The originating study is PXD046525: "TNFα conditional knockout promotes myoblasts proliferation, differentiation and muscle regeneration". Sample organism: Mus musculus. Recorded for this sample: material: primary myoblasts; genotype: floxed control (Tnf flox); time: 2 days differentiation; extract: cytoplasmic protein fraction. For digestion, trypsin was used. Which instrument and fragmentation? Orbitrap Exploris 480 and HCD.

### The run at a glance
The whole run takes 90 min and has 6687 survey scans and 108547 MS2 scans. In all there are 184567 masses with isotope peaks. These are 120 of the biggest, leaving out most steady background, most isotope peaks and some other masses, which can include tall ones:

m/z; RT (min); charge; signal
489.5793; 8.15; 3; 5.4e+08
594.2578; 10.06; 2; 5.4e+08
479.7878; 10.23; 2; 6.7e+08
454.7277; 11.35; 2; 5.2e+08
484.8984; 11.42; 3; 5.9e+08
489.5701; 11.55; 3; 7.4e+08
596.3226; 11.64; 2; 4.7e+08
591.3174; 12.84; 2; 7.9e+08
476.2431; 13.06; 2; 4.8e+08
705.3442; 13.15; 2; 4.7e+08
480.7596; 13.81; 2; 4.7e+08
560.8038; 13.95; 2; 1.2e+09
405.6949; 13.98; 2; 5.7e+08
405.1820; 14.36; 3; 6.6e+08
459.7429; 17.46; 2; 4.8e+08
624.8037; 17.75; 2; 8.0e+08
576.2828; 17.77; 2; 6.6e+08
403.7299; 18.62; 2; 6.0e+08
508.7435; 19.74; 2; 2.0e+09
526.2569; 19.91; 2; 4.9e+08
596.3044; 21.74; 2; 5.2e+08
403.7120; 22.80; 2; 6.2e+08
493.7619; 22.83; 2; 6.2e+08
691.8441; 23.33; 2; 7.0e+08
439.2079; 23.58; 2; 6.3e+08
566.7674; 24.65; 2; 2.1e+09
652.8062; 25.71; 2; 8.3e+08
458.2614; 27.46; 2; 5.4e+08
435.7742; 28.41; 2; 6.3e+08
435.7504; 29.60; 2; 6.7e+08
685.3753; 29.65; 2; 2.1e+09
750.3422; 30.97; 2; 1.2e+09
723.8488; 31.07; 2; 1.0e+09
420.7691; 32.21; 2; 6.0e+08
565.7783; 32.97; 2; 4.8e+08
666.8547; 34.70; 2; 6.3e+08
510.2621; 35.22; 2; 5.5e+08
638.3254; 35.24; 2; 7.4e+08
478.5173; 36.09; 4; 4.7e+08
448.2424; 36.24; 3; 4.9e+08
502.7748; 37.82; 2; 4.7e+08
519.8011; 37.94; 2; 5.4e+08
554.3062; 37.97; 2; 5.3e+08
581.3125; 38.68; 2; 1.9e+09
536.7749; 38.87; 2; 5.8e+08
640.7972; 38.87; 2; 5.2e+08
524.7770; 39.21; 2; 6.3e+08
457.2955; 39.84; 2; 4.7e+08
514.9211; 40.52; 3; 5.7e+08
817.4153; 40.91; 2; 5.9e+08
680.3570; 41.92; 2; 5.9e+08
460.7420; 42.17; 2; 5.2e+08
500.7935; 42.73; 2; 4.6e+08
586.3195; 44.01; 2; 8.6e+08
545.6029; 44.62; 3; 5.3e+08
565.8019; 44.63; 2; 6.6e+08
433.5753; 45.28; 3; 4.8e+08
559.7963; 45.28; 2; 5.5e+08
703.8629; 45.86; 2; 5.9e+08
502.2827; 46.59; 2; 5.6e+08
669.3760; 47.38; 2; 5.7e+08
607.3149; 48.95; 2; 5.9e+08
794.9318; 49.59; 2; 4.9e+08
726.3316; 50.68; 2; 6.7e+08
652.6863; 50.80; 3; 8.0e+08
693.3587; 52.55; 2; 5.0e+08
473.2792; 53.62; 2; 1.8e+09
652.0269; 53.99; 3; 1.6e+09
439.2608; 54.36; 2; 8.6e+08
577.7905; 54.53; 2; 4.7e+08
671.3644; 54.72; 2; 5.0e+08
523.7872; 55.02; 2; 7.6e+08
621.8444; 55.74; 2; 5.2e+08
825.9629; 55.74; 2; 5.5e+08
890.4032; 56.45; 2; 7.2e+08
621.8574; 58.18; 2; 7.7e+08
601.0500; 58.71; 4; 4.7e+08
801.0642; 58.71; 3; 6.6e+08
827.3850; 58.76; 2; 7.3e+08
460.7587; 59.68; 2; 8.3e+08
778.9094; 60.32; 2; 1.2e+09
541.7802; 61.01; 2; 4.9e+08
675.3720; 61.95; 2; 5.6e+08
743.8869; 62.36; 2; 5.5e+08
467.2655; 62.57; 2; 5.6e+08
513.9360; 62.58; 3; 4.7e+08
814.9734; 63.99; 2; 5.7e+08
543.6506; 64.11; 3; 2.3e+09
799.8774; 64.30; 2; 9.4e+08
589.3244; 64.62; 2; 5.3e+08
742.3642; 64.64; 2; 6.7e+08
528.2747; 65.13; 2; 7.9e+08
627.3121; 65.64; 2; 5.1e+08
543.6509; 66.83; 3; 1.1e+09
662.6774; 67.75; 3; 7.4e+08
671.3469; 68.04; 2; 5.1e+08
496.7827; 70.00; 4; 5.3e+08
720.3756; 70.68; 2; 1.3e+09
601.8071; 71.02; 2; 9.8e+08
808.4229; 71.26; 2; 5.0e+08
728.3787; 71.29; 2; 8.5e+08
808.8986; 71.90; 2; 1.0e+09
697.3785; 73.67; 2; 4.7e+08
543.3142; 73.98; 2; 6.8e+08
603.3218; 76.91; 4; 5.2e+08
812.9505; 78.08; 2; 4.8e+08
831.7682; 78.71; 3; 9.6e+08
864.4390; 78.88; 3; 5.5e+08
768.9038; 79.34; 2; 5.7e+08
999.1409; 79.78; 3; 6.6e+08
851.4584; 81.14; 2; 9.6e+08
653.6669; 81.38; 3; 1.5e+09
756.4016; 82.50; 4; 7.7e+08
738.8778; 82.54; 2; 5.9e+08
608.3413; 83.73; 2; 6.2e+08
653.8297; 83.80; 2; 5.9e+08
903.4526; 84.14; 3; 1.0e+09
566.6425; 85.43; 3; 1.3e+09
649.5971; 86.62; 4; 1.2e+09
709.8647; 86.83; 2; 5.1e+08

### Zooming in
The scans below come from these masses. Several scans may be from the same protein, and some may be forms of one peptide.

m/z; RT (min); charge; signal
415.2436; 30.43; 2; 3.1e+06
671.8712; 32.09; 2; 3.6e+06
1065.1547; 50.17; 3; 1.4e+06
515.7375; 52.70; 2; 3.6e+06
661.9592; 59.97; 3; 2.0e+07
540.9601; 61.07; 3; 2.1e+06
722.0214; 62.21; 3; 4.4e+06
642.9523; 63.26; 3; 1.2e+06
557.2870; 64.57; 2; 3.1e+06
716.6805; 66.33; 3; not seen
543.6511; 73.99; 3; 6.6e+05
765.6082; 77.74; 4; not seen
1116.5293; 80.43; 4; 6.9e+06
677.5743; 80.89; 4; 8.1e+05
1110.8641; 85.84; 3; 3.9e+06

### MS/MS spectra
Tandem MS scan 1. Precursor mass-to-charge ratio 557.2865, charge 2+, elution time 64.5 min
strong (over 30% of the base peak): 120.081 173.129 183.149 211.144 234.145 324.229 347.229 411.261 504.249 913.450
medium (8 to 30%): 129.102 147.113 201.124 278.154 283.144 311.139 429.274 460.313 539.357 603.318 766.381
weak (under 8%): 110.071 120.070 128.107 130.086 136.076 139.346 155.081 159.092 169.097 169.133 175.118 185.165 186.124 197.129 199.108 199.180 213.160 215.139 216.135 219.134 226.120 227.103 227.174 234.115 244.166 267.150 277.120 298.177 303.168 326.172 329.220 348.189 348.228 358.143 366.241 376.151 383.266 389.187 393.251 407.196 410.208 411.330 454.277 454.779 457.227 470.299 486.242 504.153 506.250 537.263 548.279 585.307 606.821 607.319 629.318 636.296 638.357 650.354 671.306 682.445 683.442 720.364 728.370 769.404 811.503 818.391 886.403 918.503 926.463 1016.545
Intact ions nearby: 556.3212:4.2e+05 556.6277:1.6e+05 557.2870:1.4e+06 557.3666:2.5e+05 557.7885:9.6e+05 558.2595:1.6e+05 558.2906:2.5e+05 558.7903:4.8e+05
Interpreted peaks: {"y1": 147.113, "y2": 278.154, "y3": 407.196, "y4": 504.249, "y5": 603.318, "y6": 766.381, "y7": 913.450, "y7^2": 457.227, "b2": 201.124, "b3": 348.189, "y1-H2O": 129.102, "y1-NH3": 130.086, "y3-H2O": 389.187, "y4-H2O": 486.242, "y5-H2O": 585.307, "a2": 173.129, "parent-H2O^2": 548.279, "int(VPE)": 326.172, "int(PEM)": 358.143, "int(FYV)": 410.208, "immonium F": 120.081, "immonium Y": 136.076}
Top candidate: SIFYVPEMK
Estimated confidence: 99%
From: Heat shock protein 75 kDa, mitochondrial (Trap1, Q9CQN1)

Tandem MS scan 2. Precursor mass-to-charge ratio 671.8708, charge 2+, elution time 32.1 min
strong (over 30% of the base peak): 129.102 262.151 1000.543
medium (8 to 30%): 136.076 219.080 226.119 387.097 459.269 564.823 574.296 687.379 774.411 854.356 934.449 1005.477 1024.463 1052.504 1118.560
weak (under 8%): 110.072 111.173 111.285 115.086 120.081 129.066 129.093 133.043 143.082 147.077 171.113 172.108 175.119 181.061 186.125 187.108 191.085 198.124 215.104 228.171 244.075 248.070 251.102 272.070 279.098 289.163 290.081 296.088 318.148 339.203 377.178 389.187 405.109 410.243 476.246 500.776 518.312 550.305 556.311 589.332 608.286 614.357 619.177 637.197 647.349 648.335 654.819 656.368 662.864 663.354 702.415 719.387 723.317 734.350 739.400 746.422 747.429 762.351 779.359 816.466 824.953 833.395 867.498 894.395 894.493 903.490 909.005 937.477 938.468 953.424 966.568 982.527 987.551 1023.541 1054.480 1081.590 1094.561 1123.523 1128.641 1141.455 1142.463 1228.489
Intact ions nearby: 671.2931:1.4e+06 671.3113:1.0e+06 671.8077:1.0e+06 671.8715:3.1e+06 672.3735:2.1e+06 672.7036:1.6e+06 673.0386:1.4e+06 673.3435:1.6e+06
Interpreted peaks: {"y1": 175.119, "y2": 262.151, "y3": 377.178, "y4": 476.246, "y5": 589.332, "y6": 702.415, "y7": 816.466, "y8": 903.490, "y9": 1000.543, "y9^2": 500.776, "y10": 1128.641, "y10^2": 564.823, "y11^2": 614.357, "b2": 215.104, "b8": 867.498, "b9": 966.568, "b10": 1081.590, "y9-H2O": 982.527, "y10-NH3^2": 556.311, "a2": 187.108, "parent-H2O^2": 662.864, "parent-NH3^2": 663.354}
Top candidate: DVKPSNILVN(deam)SR
Estimated confidence: 99%
From: Dual specificity mitogen-activated protein kinase kinase 1 (Map2k1, P31938) (or a close relative)

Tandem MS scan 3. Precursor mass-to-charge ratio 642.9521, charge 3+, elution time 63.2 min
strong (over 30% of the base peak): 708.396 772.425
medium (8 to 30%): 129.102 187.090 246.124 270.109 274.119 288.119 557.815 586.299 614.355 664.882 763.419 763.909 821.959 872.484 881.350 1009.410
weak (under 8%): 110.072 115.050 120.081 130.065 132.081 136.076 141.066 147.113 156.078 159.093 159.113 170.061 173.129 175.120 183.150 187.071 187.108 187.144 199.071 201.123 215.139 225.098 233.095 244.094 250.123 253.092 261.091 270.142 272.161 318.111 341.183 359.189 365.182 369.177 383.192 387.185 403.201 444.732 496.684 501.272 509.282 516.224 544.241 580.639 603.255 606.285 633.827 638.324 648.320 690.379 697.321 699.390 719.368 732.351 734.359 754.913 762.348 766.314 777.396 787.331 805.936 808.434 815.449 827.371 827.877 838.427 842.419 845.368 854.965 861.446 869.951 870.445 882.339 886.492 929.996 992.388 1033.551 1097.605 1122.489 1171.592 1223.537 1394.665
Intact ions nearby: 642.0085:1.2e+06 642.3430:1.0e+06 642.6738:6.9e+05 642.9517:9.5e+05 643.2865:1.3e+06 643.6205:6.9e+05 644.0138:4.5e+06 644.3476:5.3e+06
Interpreted peaks: {"y1": 147.113, "y2": 250.123, "y3": 387.185, "y4": 516.224, "y5": 603.255, "y6": 766.314, "y7": 881.350, "y8": 1009.410, "y9": 1122.489, "y10": 1223.537, "y12^2": 697.321, "y14^2": 827.371, "b2": 274.119, "y1-H2O": 129.102, "y2-NH3": 233.095, "y8-NH3": 992.388, "a2": 246.124, "immonium H": 110.072, "immonium Y": 136.076, "immonium W": 159.093, "y14^2+i": 827.877}
Top candidate: SWMEGLTLQDYSEHCK
Estimated confidence: 99%
From: 26S proteasome non-ATPase regulatory subunit 14 (Psmd14, O35593)

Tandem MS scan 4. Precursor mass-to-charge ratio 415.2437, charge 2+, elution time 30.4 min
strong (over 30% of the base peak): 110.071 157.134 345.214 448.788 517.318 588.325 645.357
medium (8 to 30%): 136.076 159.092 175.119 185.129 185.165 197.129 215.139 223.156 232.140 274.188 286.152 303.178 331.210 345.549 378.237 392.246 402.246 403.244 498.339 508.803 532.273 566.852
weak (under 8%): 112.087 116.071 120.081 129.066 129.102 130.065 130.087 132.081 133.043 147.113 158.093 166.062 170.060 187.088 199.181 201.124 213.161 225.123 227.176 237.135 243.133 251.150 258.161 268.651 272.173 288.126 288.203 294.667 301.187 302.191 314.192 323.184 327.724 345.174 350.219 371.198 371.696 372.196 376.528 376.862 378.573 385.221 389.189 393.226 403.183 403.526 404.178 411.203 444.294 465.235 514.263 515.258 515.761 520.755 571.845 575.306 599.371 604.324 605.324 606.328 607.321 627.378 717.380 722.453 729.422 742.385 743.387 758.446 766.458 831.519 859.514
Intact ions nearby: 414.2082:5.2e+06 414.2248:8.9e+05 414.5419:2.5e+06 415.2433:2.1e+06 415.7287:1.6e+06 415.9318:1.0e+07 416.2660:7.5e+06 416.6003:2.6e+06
Interpreted peaks: {"y1": 175.119, "y2": 274.188, "y4": 532.273, "y5": 645.357, "y5^2": 323.184, "y6": 758.446, "b2": 185.129, "y1-NH3": 158.093, "y3-H2O": 385.221, "y4-H2O": 514.263, "a2": 157.134, "immonium R-NH3": 112.087}
Top candidate: ALLEEVR
Estimated confidence: 90%
From: KIF-binding protein (Kifbp, Q6ZPU9)

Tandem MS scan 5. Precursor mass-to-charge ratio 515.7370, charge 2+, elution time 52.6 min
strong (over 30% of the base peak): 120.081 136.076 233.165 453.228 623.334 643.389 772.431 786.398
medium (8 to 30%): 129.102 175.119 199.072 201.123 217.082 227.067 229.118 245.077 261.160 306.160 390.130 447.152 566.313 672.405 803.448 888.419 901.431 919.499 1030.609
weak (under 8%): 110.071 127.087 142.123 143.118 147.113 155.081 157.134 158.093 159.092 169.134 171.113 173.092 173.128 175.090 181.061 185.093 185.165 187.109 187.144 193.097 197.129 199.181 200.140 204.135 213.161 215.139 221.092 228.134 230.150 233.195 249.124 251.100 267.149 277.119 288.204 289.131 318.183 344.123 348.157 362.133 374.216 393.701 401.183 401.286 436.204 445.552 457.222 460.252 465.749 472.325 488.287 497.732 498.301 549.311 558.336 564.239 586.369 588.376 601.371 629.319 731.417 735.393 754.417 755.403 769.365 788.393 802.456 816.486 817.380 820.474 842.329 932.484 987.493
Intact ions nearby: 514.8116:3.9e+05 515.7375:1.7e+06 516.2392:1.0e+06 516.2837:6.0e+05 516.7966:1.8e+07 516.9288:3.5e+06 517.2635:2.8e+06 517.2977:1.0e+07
Interpreted peaks: {"y1": 175.119, "y2": 306.160, "y3": 453.228, "y4": 566.313, "y5": 623.334, "y6": 786.398, "y6^2": 393.701, "y7": 901.431, "b2": 245.077, "y1-NH3": 158.093, "y2-NH3": 289.131, "y3-NH3": 436.204, "y6-NH3": 769.365, "b2-H2O": 227.067, "b3-H2O": 390.130, "b4-H2O": 447.152, "a2": 217.082, "int(GL-CO)": 143.118, "int(GL)": 171.113, "int(YG-CO)": 193.097, "int(YG)": 221.092, "int(LF-CO)": 233.165, "int(LF)": 261.160, "int(GLF)": 318.183, "immonium F": 120.081, "immonium Y": 136.076}
Top candidate: EDYGLFMR
Estimated confidence: 99%
From: Heat shock protein 75 kDa, mitochondrial (Trap1, Q9CQN1)

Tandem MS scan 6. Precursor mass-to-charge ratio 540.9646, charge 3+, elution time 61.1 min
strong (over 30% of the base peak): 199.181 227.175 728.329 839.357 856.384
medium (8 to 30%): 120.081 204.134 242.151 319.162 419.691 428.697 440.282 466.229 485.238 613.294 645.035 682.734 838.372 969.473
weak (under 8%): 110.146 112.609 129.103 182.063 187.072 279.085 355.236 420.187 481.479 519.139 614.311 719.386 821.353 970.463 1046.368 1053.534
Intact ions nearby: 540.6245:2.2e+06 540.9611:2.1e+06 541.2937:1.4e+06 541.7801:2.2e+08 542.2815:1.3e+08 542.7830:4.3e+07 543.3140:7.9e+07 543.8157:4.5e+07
Interpreted peaks: -
Top candidate: no peptide assigned

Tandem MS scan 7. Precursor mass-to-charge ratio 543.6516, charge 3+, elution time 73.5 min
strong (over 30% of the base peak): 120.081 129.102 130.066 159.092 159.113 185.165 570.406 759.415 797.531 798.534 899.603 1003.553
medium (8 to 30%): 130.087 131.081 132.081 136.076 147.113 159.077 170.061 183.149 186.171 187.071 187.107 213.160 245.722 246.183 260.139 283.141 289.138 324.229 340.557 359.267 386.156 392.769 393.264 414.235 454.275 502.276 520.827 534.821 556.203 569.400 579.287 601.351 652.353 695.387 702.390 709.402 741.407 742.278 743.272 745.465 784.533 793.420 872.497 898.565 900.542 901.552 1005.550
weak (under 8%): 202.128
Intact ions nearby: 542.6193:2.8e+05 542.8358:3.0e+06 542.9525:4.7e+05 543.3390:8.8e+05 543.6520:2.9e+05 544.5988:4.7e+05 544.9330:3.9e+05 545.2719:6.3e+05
Interpreted peaks: -
Top candidate: unknown

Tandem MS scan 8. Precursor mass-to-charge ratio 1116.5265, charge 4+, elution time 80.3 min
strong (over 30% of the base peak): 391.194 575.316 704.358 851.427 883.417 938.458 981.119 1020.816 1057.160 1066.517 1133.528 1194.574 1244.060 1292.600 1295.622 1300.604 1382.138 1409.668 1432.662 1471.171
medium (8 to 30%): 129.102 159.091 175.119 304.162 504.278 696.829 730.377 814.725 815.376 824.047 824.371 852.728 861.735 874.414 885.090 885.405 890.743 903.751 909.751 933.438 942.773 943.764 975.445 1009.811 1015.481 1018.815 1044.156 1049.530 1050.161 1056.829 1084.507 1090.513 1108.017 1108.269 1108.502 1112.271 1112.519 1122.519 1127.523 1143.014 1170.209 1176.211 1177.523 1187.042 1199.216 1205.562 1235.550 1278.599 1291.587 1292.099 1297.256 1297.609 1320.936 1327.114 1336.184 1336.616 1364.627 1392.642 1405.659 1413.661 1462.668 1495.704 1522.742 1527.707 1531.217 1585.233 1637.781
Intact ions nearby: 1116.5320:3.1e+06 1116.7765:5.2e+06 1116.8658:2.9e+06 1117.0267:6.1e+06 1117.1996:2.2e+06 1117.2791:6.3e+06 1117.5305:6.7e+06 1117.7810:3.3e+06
Interpreted peaks: {"y1": 175.119, "y2": 304.162, "y3": 391.194, "y4": 504.278, "y5": 575.316, "y6": 704.358, "y7": 851.427, "y8": 938.458, "y9": 1066.517, "y10": 1194.574, "y11": 1295.622, "y12": 1409.668, "y13": 1522.742, "y14": 1637.781, "y38^4": 1084.507, "b15^2": 883.417, "b21^2": 1235.550, "b22^2": 1292.099, "b22^3": 861.735, "b23^3": 890.743, "b24^3": 909.751, "b25^2": 1413.661, "b25^3": 942.773, "b26^2": 1471.171, "b26^3": 981.119, "b27^2": 1527.707, "b27^3": 1018.815, "b28^3": 1056.829, "y11-NH3": 1278.599, "y12-NH3": 1392.642, "y12-NH3^2": 696.829, "y23-NH3^2": 1292.600, "b15-H2O^2": 874.414, "b26-NH3^2": 1462.668, "parent-NH3^4": 1112.271, "immonium W": 159.091, "b28^3+i": 1057.160, "parent-NH3^4+i": 1112.519}
Top candidate: QTGRPEMVVGWYHSHPGFGC(cam)WLSGVDINTQQSFEALSER
Estimated confidence: 99%
From: 26S proteasome non-ATPase regulatory subunit 14 (Psmd14, O35593)

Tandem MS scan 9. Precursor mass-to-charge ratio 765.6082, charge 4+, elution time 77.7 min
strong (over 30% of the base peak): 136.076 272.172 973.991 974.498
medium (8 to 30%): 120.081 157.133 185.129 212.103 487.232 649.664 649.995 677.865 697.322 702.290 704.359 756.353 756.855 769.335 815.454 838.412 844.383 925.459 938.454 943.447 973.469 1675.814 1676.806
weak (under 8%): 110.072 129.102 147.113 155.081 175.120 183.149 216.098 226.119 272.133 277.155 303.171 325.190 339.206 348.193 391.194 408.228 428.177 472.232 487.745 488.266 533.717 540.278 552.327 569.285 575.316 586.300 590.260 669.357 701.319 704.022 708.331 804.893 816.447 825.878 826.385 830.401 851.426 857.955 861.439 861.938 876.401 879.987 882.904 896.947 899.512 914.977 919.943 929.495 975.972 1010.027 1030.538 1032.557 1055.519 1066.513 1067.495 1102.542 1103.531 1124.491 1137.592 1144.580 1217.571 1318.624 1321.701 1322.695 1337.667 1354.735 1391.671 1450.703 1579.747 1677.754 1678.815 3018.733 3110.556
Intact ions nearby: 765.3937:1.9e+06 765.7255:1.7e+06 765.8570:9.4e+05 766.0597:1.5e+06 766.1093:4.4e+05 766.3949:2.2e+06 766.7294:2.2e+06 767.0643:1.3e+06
Compared with scan 8, this peptide measures about 1403.67 Da lighter. The peaks in common include that scan's y1, y3, y5, y6, y7, y8 and y9. Moved by the same mass, divided by the ion's charge: scan 8's b21^2 to 533.717 (b9^2 here), b22^2 to 590.260 (b10^2 here), b26^2 to 769.335 (b14^2 here), b27^2 to 825.878 (b15^2 here).
Interpreted peaks: {"y1": 175.120, "y3": 391.194, "y5": 575.316, "y6": 704.359, "y7": 851.426, "y8": 938.454, "y9": 1066.513, "b9^2": 533.717, "b10^2": 590.260, "b14^2": 769.335, "b15^2": 825.878, "b16^2": 882.904, "y12-H2O": 1391.671, "immonium H": 110.072, "immonium F": 120.081, "b15^2+i": 826.385}
Top candidate: HSHPGFGC(cam)WLSGVDINTQQSFEALSER
Estimated confidence: 90%
From: 26S proteasome non-ATPase regulatory subunit 14 (Psmd14, O35593)

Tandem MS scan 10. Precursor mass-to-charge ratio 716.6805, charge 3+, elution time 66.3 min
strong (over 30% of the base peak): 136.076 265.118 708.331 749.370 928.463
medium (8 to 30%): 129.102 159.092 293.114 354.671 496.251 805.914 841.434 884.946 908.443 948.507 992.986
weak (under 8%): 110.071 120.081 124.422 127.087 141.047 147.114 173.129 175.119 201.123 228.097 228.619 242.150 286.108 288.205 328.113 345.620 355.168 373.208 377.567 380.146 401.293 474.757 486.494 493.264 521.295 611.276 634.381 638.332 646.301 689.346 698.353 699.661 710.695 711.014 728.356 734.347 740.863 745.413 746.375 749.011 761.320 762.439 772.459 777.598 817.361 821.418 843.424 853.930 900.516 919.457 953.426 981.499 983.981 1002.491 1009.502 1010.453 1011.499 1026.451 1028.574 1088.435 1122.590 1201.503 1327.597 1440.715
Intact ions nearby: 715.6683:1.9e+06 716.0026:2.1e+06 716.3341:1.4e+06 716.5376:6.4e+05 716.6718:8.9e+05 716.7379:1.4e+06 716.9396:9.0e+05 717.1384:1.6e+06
Interpreted peaks: -
Top candidate: unassigned

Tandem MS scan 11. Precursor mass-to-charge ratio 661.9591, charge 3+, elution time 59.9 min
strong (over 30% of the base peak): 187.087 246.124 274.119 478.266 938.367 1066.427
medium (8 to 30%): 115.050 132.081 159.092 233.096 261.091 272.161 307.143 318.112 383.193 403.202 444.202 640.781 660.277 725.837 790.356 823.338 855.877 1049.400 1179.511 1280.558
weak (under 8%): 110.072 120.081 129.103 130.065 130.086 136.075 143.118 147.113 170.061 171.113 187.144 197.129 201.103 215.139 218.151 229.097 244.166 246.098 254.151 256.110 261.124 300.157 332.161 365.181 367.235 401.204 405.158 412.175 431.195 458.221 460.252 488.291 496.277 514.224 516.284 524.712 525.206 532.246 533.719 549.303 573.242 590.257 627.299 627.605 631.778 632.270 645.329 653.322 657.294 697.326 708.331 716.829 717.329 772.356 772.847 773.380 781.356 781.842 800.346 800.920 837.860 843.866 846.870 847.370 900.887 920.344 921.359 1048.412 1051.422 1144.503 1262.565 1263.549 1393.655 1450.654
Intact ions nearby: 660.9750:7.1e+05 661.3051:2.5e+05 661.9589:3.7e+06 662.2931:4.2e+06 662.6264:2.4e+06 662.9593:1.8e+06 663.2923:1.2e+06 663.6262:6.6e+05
Relative to scan 3, this peptide measures about 57.02 Da heavier. Shared peaks include scan 3's b2 and y1. Shifted by that mass: that scan's y2 to 307.143, y3 to 444.202, y4 to 573.242, y5 to 660.277, y6 to 823.338.
Interpreted peaks: {"y1": 147.113, "y2": 307.143, "y3": 444.202, "y4": 573.242, "y5": 660.277, "y6": 823.338, "y6^2": 412.175, "y7": 938.367, "y8": 1066.427, "y8^2": 533.719, "y9": 1179.511, "y9^2": 590.257, "y10": 1280.558, "y10^2": 640.781, "y11": 1393.655, "y11^2": 697.326, "y12": 1450.654, "y12^2": 725.837, "y13^2": 790.356, "y14^2": 855.877, "b2": 274.119, "b3": 405.158, "y1-H2O": 129.103, "y1-NH3": 130.086, "y8-H2O": 1048.412, "y8-NH3": 1049.400, "y8-H2O^2": 524.712, "y8-NH3^2": 525.206, "y10-H2O^2": 631.778, "y10-NH3^2": 632.270, "y12-H2O^2": 716.829, "y12-NH3^2": 717.329, "y13-H2O^2": 781.356, "y13-NH3^2": 781.842, "y14-H2O^2": 846.870, "y14-NH3^2": 847.370, "b2-H2O": 256.110, "b10-NH3": 1144.503, "a2": 246.124, "int(GL-CO)": 143.118, "int(GL)": 171.113, "int(LT-CO)": 187.144, "int(LT-H2O)": 197.129, "int(LT)": 215.139, "int(ME-CO)": 233.096, "int(GLT-H2O)": 254.151, "int(ME)": 261.091, "int(GLT)": 272.161, "int(EGL)": 300.157, "int(MEG)": 318.112, "int(EGLT)": 401.204, "int(MEGL)": 431.195, "int(TLQD)": 458.221, "immonium H": 110.072, "immonium Y": 136.075, "immonium W": 159.092}
Top candidate: SWMEGLTLQDYSEHC(cam)K
Estimated confidence: 99%
From: 26S proteasome non-ATPase regulatory subunit 14 (Psmd14, O35593)

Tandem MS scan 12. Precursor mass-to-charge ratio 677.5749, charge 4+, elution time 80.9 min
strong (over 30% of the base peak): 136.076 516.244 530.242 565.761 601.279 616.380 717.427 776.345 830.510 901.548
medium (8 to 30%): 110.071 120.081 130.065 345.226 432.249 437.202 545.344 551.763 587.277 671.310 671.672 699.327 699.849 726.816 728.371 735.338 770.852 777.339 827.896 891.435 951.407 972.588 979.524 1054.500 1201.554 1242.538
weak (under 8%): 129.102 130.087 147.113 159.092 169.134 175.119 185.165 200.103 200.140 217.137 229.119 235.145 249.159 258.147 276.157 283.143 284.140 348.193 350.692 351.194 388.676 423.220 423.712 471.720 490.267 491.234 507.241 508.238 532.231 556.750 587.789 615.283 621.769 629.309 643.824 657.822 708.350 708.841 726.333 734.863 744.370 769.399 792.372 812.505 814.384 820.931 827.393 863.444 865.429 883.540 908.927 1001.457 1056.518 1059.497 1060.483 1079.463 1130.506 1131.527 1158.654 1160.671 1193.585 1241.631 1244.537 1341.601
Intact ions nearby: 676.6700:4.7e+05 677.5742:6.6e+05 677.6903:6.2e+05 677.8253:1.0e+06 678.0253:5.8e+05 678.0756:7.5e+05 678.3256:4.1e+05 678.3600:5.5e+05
Interpreted peaks: {"y1": 147.113, "y2": 276.157, "y3": 423.220, "y7": 951.407, "y8": 1079.463, "y9": 1242.538, "y9^2": 621.769, "y10": 1341.601, "y10^2": 671.310, "y11^2": 735.338, "y12^2": 770.852, "y13^2": 827.393, "y14^2": 908.927, "b5": 615.283, "b6": 728.371, "b7": 891.435, "b8": 1054.500, "y1-H2O": 129.102, "y1-NH3": 130.087, "y2-H2O": 258.147, "y11-H2O^2": 726.333, "y11-NH3^2": 726.816, "a2": 235.145, "a7": 863.444, "int(YLA)": 348.193, "immonium H": 110.071, "immonium F": 120.081, "immonium Y": 136.076, "y13^2+i": 827.896}
Top candidate: VYTHNLYYLAQVYQHMEMFEK
Estimated confidence: 99%
From: KIF-binding protein (Kifbp, Q6ZPU9)

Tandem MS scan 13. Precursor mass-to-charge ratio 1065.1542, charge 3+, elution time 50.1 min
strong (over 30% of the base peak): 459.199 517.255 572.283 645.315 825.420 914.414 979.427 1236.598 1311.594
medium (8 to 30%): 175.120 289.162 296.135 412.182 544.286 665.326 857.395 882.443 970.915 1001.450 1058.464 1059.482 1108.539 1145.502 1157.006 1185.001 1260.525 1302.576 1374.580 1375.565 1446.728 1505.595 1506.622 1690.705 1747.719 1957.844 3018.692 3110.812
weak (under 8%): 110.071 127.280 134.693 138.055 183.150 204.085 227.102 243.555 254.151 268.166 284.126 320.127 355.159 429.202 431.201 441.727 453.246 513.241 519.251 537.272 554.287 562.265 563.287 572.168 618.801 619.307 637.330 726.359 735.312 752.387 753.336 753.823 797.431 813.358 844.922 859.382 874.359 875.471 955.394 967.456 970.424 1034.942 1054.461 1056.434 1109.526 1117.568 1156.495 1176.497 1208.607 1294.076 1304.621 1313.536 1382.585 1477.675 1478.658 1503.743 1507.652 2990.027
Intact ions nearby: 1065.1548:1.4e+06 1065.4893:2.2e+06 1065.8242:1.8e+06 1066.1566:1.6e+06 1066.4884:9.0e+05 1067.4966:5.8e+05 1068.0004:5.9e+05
Interpreted peaks: -
Top candidate: not identified

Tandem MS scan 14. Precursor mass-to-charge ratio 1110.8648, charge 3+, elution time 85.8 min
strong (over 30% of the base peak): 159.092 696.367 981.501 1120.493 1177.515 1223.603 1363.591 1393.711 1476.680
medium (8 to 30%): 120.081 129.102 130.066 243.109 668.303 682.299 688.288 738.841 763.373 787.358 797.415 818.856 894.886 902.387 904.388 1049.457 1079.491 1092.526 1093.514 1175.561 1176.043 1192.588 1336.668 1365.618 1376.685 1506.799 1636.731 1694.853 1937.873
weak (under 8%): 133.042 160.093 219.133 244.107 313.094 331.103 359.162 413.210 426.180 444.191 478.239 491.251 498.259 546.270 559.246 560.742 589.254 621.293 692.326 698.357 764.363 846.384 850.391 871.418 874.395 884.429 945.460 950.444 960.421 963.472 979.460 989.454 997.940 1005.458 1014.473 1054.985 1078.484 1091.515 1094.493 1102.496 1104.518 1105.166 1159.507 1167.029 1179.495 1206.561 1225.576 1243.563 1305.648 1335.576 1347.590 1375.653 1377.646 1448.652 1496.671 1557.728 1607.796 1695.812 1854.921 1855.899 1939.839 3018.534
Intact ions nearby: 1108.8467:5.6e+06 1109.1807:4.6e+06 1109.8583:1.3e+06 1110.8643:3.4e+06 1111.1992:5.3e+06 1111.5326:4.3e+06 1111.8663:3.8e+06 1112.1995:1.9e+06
Interpreted peaks: {"y2": 219.133, "y5": 498.259, "y7": 696.367, "y8": 797.415, "y10": 981.501, "y10^2": 491.251, "y12": 1223.603, "y13": 1336.668, "y14": 1393.711, "y15": 1506.799, "y17": 1694.853, "y18": 1854.921, "b3": 359.162, "b5": 559.246, "b6": 688.288, "b7": 787.358, "b8": 902.387, "b9": 1049.457, "b10": 1120.493, "b10^2": 560.742, "b11": 1177.515, "b11^2": 589.254, "b12": 1363.591, "b12^2": 682.299, "b13": 1476.680, "b13^2": 738.841, "b14": 1636.731, "b14^2": 818.856, "b17": 1937.873, "b18^2": 997.940, "b21^2": 1175.561, "y10-H2O": 963.472, "y11-NH3": 1092.526, "y11-H2O^2": 546.270, "y12-NH3": 1206.561, "y14-NH3": 1376.685, "y26-H2O^2": 1377.646, "b10-H2O": 1102.496, "b11-H2O": 1159.507, "b16-NH3^2": 904.388, "b17-H2O^2": 960.421, "b18-NH3^2": 989.454, "b21-NH3^2": 1167.029, "a8": 874.395, "parent-NH3^3": 1105.166, "int(NQ)": 243.109, "int(GW)": 244.107, "int(PTHAA)": 478.239, "immonium F": 120.081, "immonium C(cam)": 133.042, "immonium W": 159.092, "immonium W+i": 160.093}
Top candidate: RSDAEEVDFAGWLC(cam)STIGLNQPSTPTHAASI
Estimated confidence: 99%
From: Dual specificity mitogen-activated protein kinase kinase 1 (Map2k1, P31938)

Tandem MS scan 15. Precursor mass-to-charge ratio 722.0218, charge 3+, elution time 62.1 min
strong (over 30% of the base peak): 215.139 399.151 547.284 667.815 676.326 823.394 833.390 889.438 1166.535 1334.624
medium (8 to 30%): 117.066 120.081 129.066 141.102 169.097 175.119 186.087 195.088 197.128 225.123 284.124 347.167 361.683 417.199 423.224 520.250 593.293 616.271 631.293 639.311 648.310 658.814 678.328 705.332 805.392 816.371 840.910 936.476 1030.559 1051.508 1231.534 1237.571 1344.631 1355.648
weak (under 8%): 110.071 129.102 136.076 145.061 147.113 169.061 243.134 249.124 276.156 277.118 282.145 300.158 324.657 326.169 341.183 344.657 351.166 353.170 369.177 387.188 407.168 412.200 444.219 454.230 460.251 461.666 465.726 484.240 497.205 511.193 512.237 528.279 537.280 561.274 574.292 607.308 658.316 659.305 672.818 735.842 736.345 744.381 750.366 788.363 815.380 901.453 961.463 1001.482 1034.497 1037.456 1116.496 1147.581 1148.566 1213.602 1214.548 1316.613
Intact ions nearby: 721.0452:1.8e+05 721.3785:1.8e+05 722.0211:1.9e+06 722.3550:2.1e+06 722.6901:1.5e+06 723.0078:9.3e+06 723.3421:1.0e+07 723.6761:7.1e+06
Interpreted peaks: {"y1": 147.113, "y2": 276.156, "y5": 631.293, "y6": 744.381, "y11": 1355.648, "y11^2": 678.328, "y12^2": 735.842, "y14^2": 840.910, "y15^2": 889.438, "y17^2": 961.463, "b2": 243.134, "b3": 300.158, "b4": 387.188, "b5": 484.240, "y1-H2O": 129.102, "b2-H2O": 225.123, "b3-H2O": 282.145, "b4-H2O": 369.177, "a2": 215.139, "immonium H": 110.071, "immonium F": 120.081, "y12^2+i": 736.345}
Top candidate: EIGSPPLDPTEHFLPEEEK
Estimated confidence: 99%
From: KIF-binding protein (Kifbp, Q6ZPU9)
Likely also present: GHPDLQGQPADDIFESIGDR, charge 3, m/z 723.01; its peaks: y1 175.119, b2 195.088, y3 347.167, b4 407.168, y4 460.251, b5 520.250, y5 547.284, b6 648.310, y6 676.326, b7 705.332, y7 823.394, b8 833.390, y8 936.476, b10 1001.482, y9 1051.508, y10 1166.535, b12 1231.534, y11 1237.571, y12 1334.624

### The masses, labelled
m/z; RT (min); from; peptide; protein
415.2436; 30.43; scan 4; ALLEEVR; Kifbp
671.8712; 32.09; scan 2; DVKPSNILVN(deam)SR; Map2k1 (or a close relative)
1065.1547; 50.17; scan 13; unknown; -
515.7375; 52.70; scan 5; EDYGLFMR; Trap1
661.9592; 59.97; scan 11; SWMEGLTLQDYSEHC(cam)K; Psmd14
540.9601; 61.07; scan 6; unknown; -
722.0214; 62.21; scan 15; EIGSPPLDPTEHFLPEEEK; Kifbp
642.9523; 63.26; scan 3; SWMEGLTLQDYSEHCK; Psmd14
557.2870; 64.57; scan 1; SIFYVPEMK; Trap1
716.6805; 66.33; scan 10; unknown; -
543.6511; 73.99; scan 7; unknown; -
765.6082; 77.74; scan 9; HSHPGFGC(cam)WLSGVDINTQQSFEALSER; Psmd14
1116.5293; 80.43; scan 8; QTGRPEMVVGWYHSHPGFGC(cam)WLSGVDINTQQSFEALSER; Psmd14
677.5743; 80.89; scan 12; VYTHNLYYLAQVYQHMEMFEK; Kifbp
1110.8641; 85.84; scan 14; RSDAEEVDFAGWLC(cam)STIGLNQPSTPTHAASI; Map2k1

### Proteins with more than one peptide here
- Scans 1 and 5: 2 peptides of Heat shock protein 75 kDa, mitochondrial (Trap1, Q9CQN1). These scans cover residues 343-351 and 444-451 of its 706 residues.
- Scans 2 and 14: 2 peptides of Dual specificity mitogen-activated protein kinase kinase 1 (Map2k1, P31938). These scans cover residues 190-201 and 363-393 of its 393 residues. 1 of the peptides could also come from a close relative.
- Scans 3, 8, 9 and 11: 3 peptides of 26S proteasome non-ATPase regulatory subunit 14 (Psmd14, O35593). These scans cover residues 101-139 and 224-239 of its 310 residues.
- Scans 4, 12 and 15: 3 peptides of KIF-binding protein (Kifbp, Q6ZPU9). These scans cover residues 41-47, 171-189 and 202-222 of its 617 residues.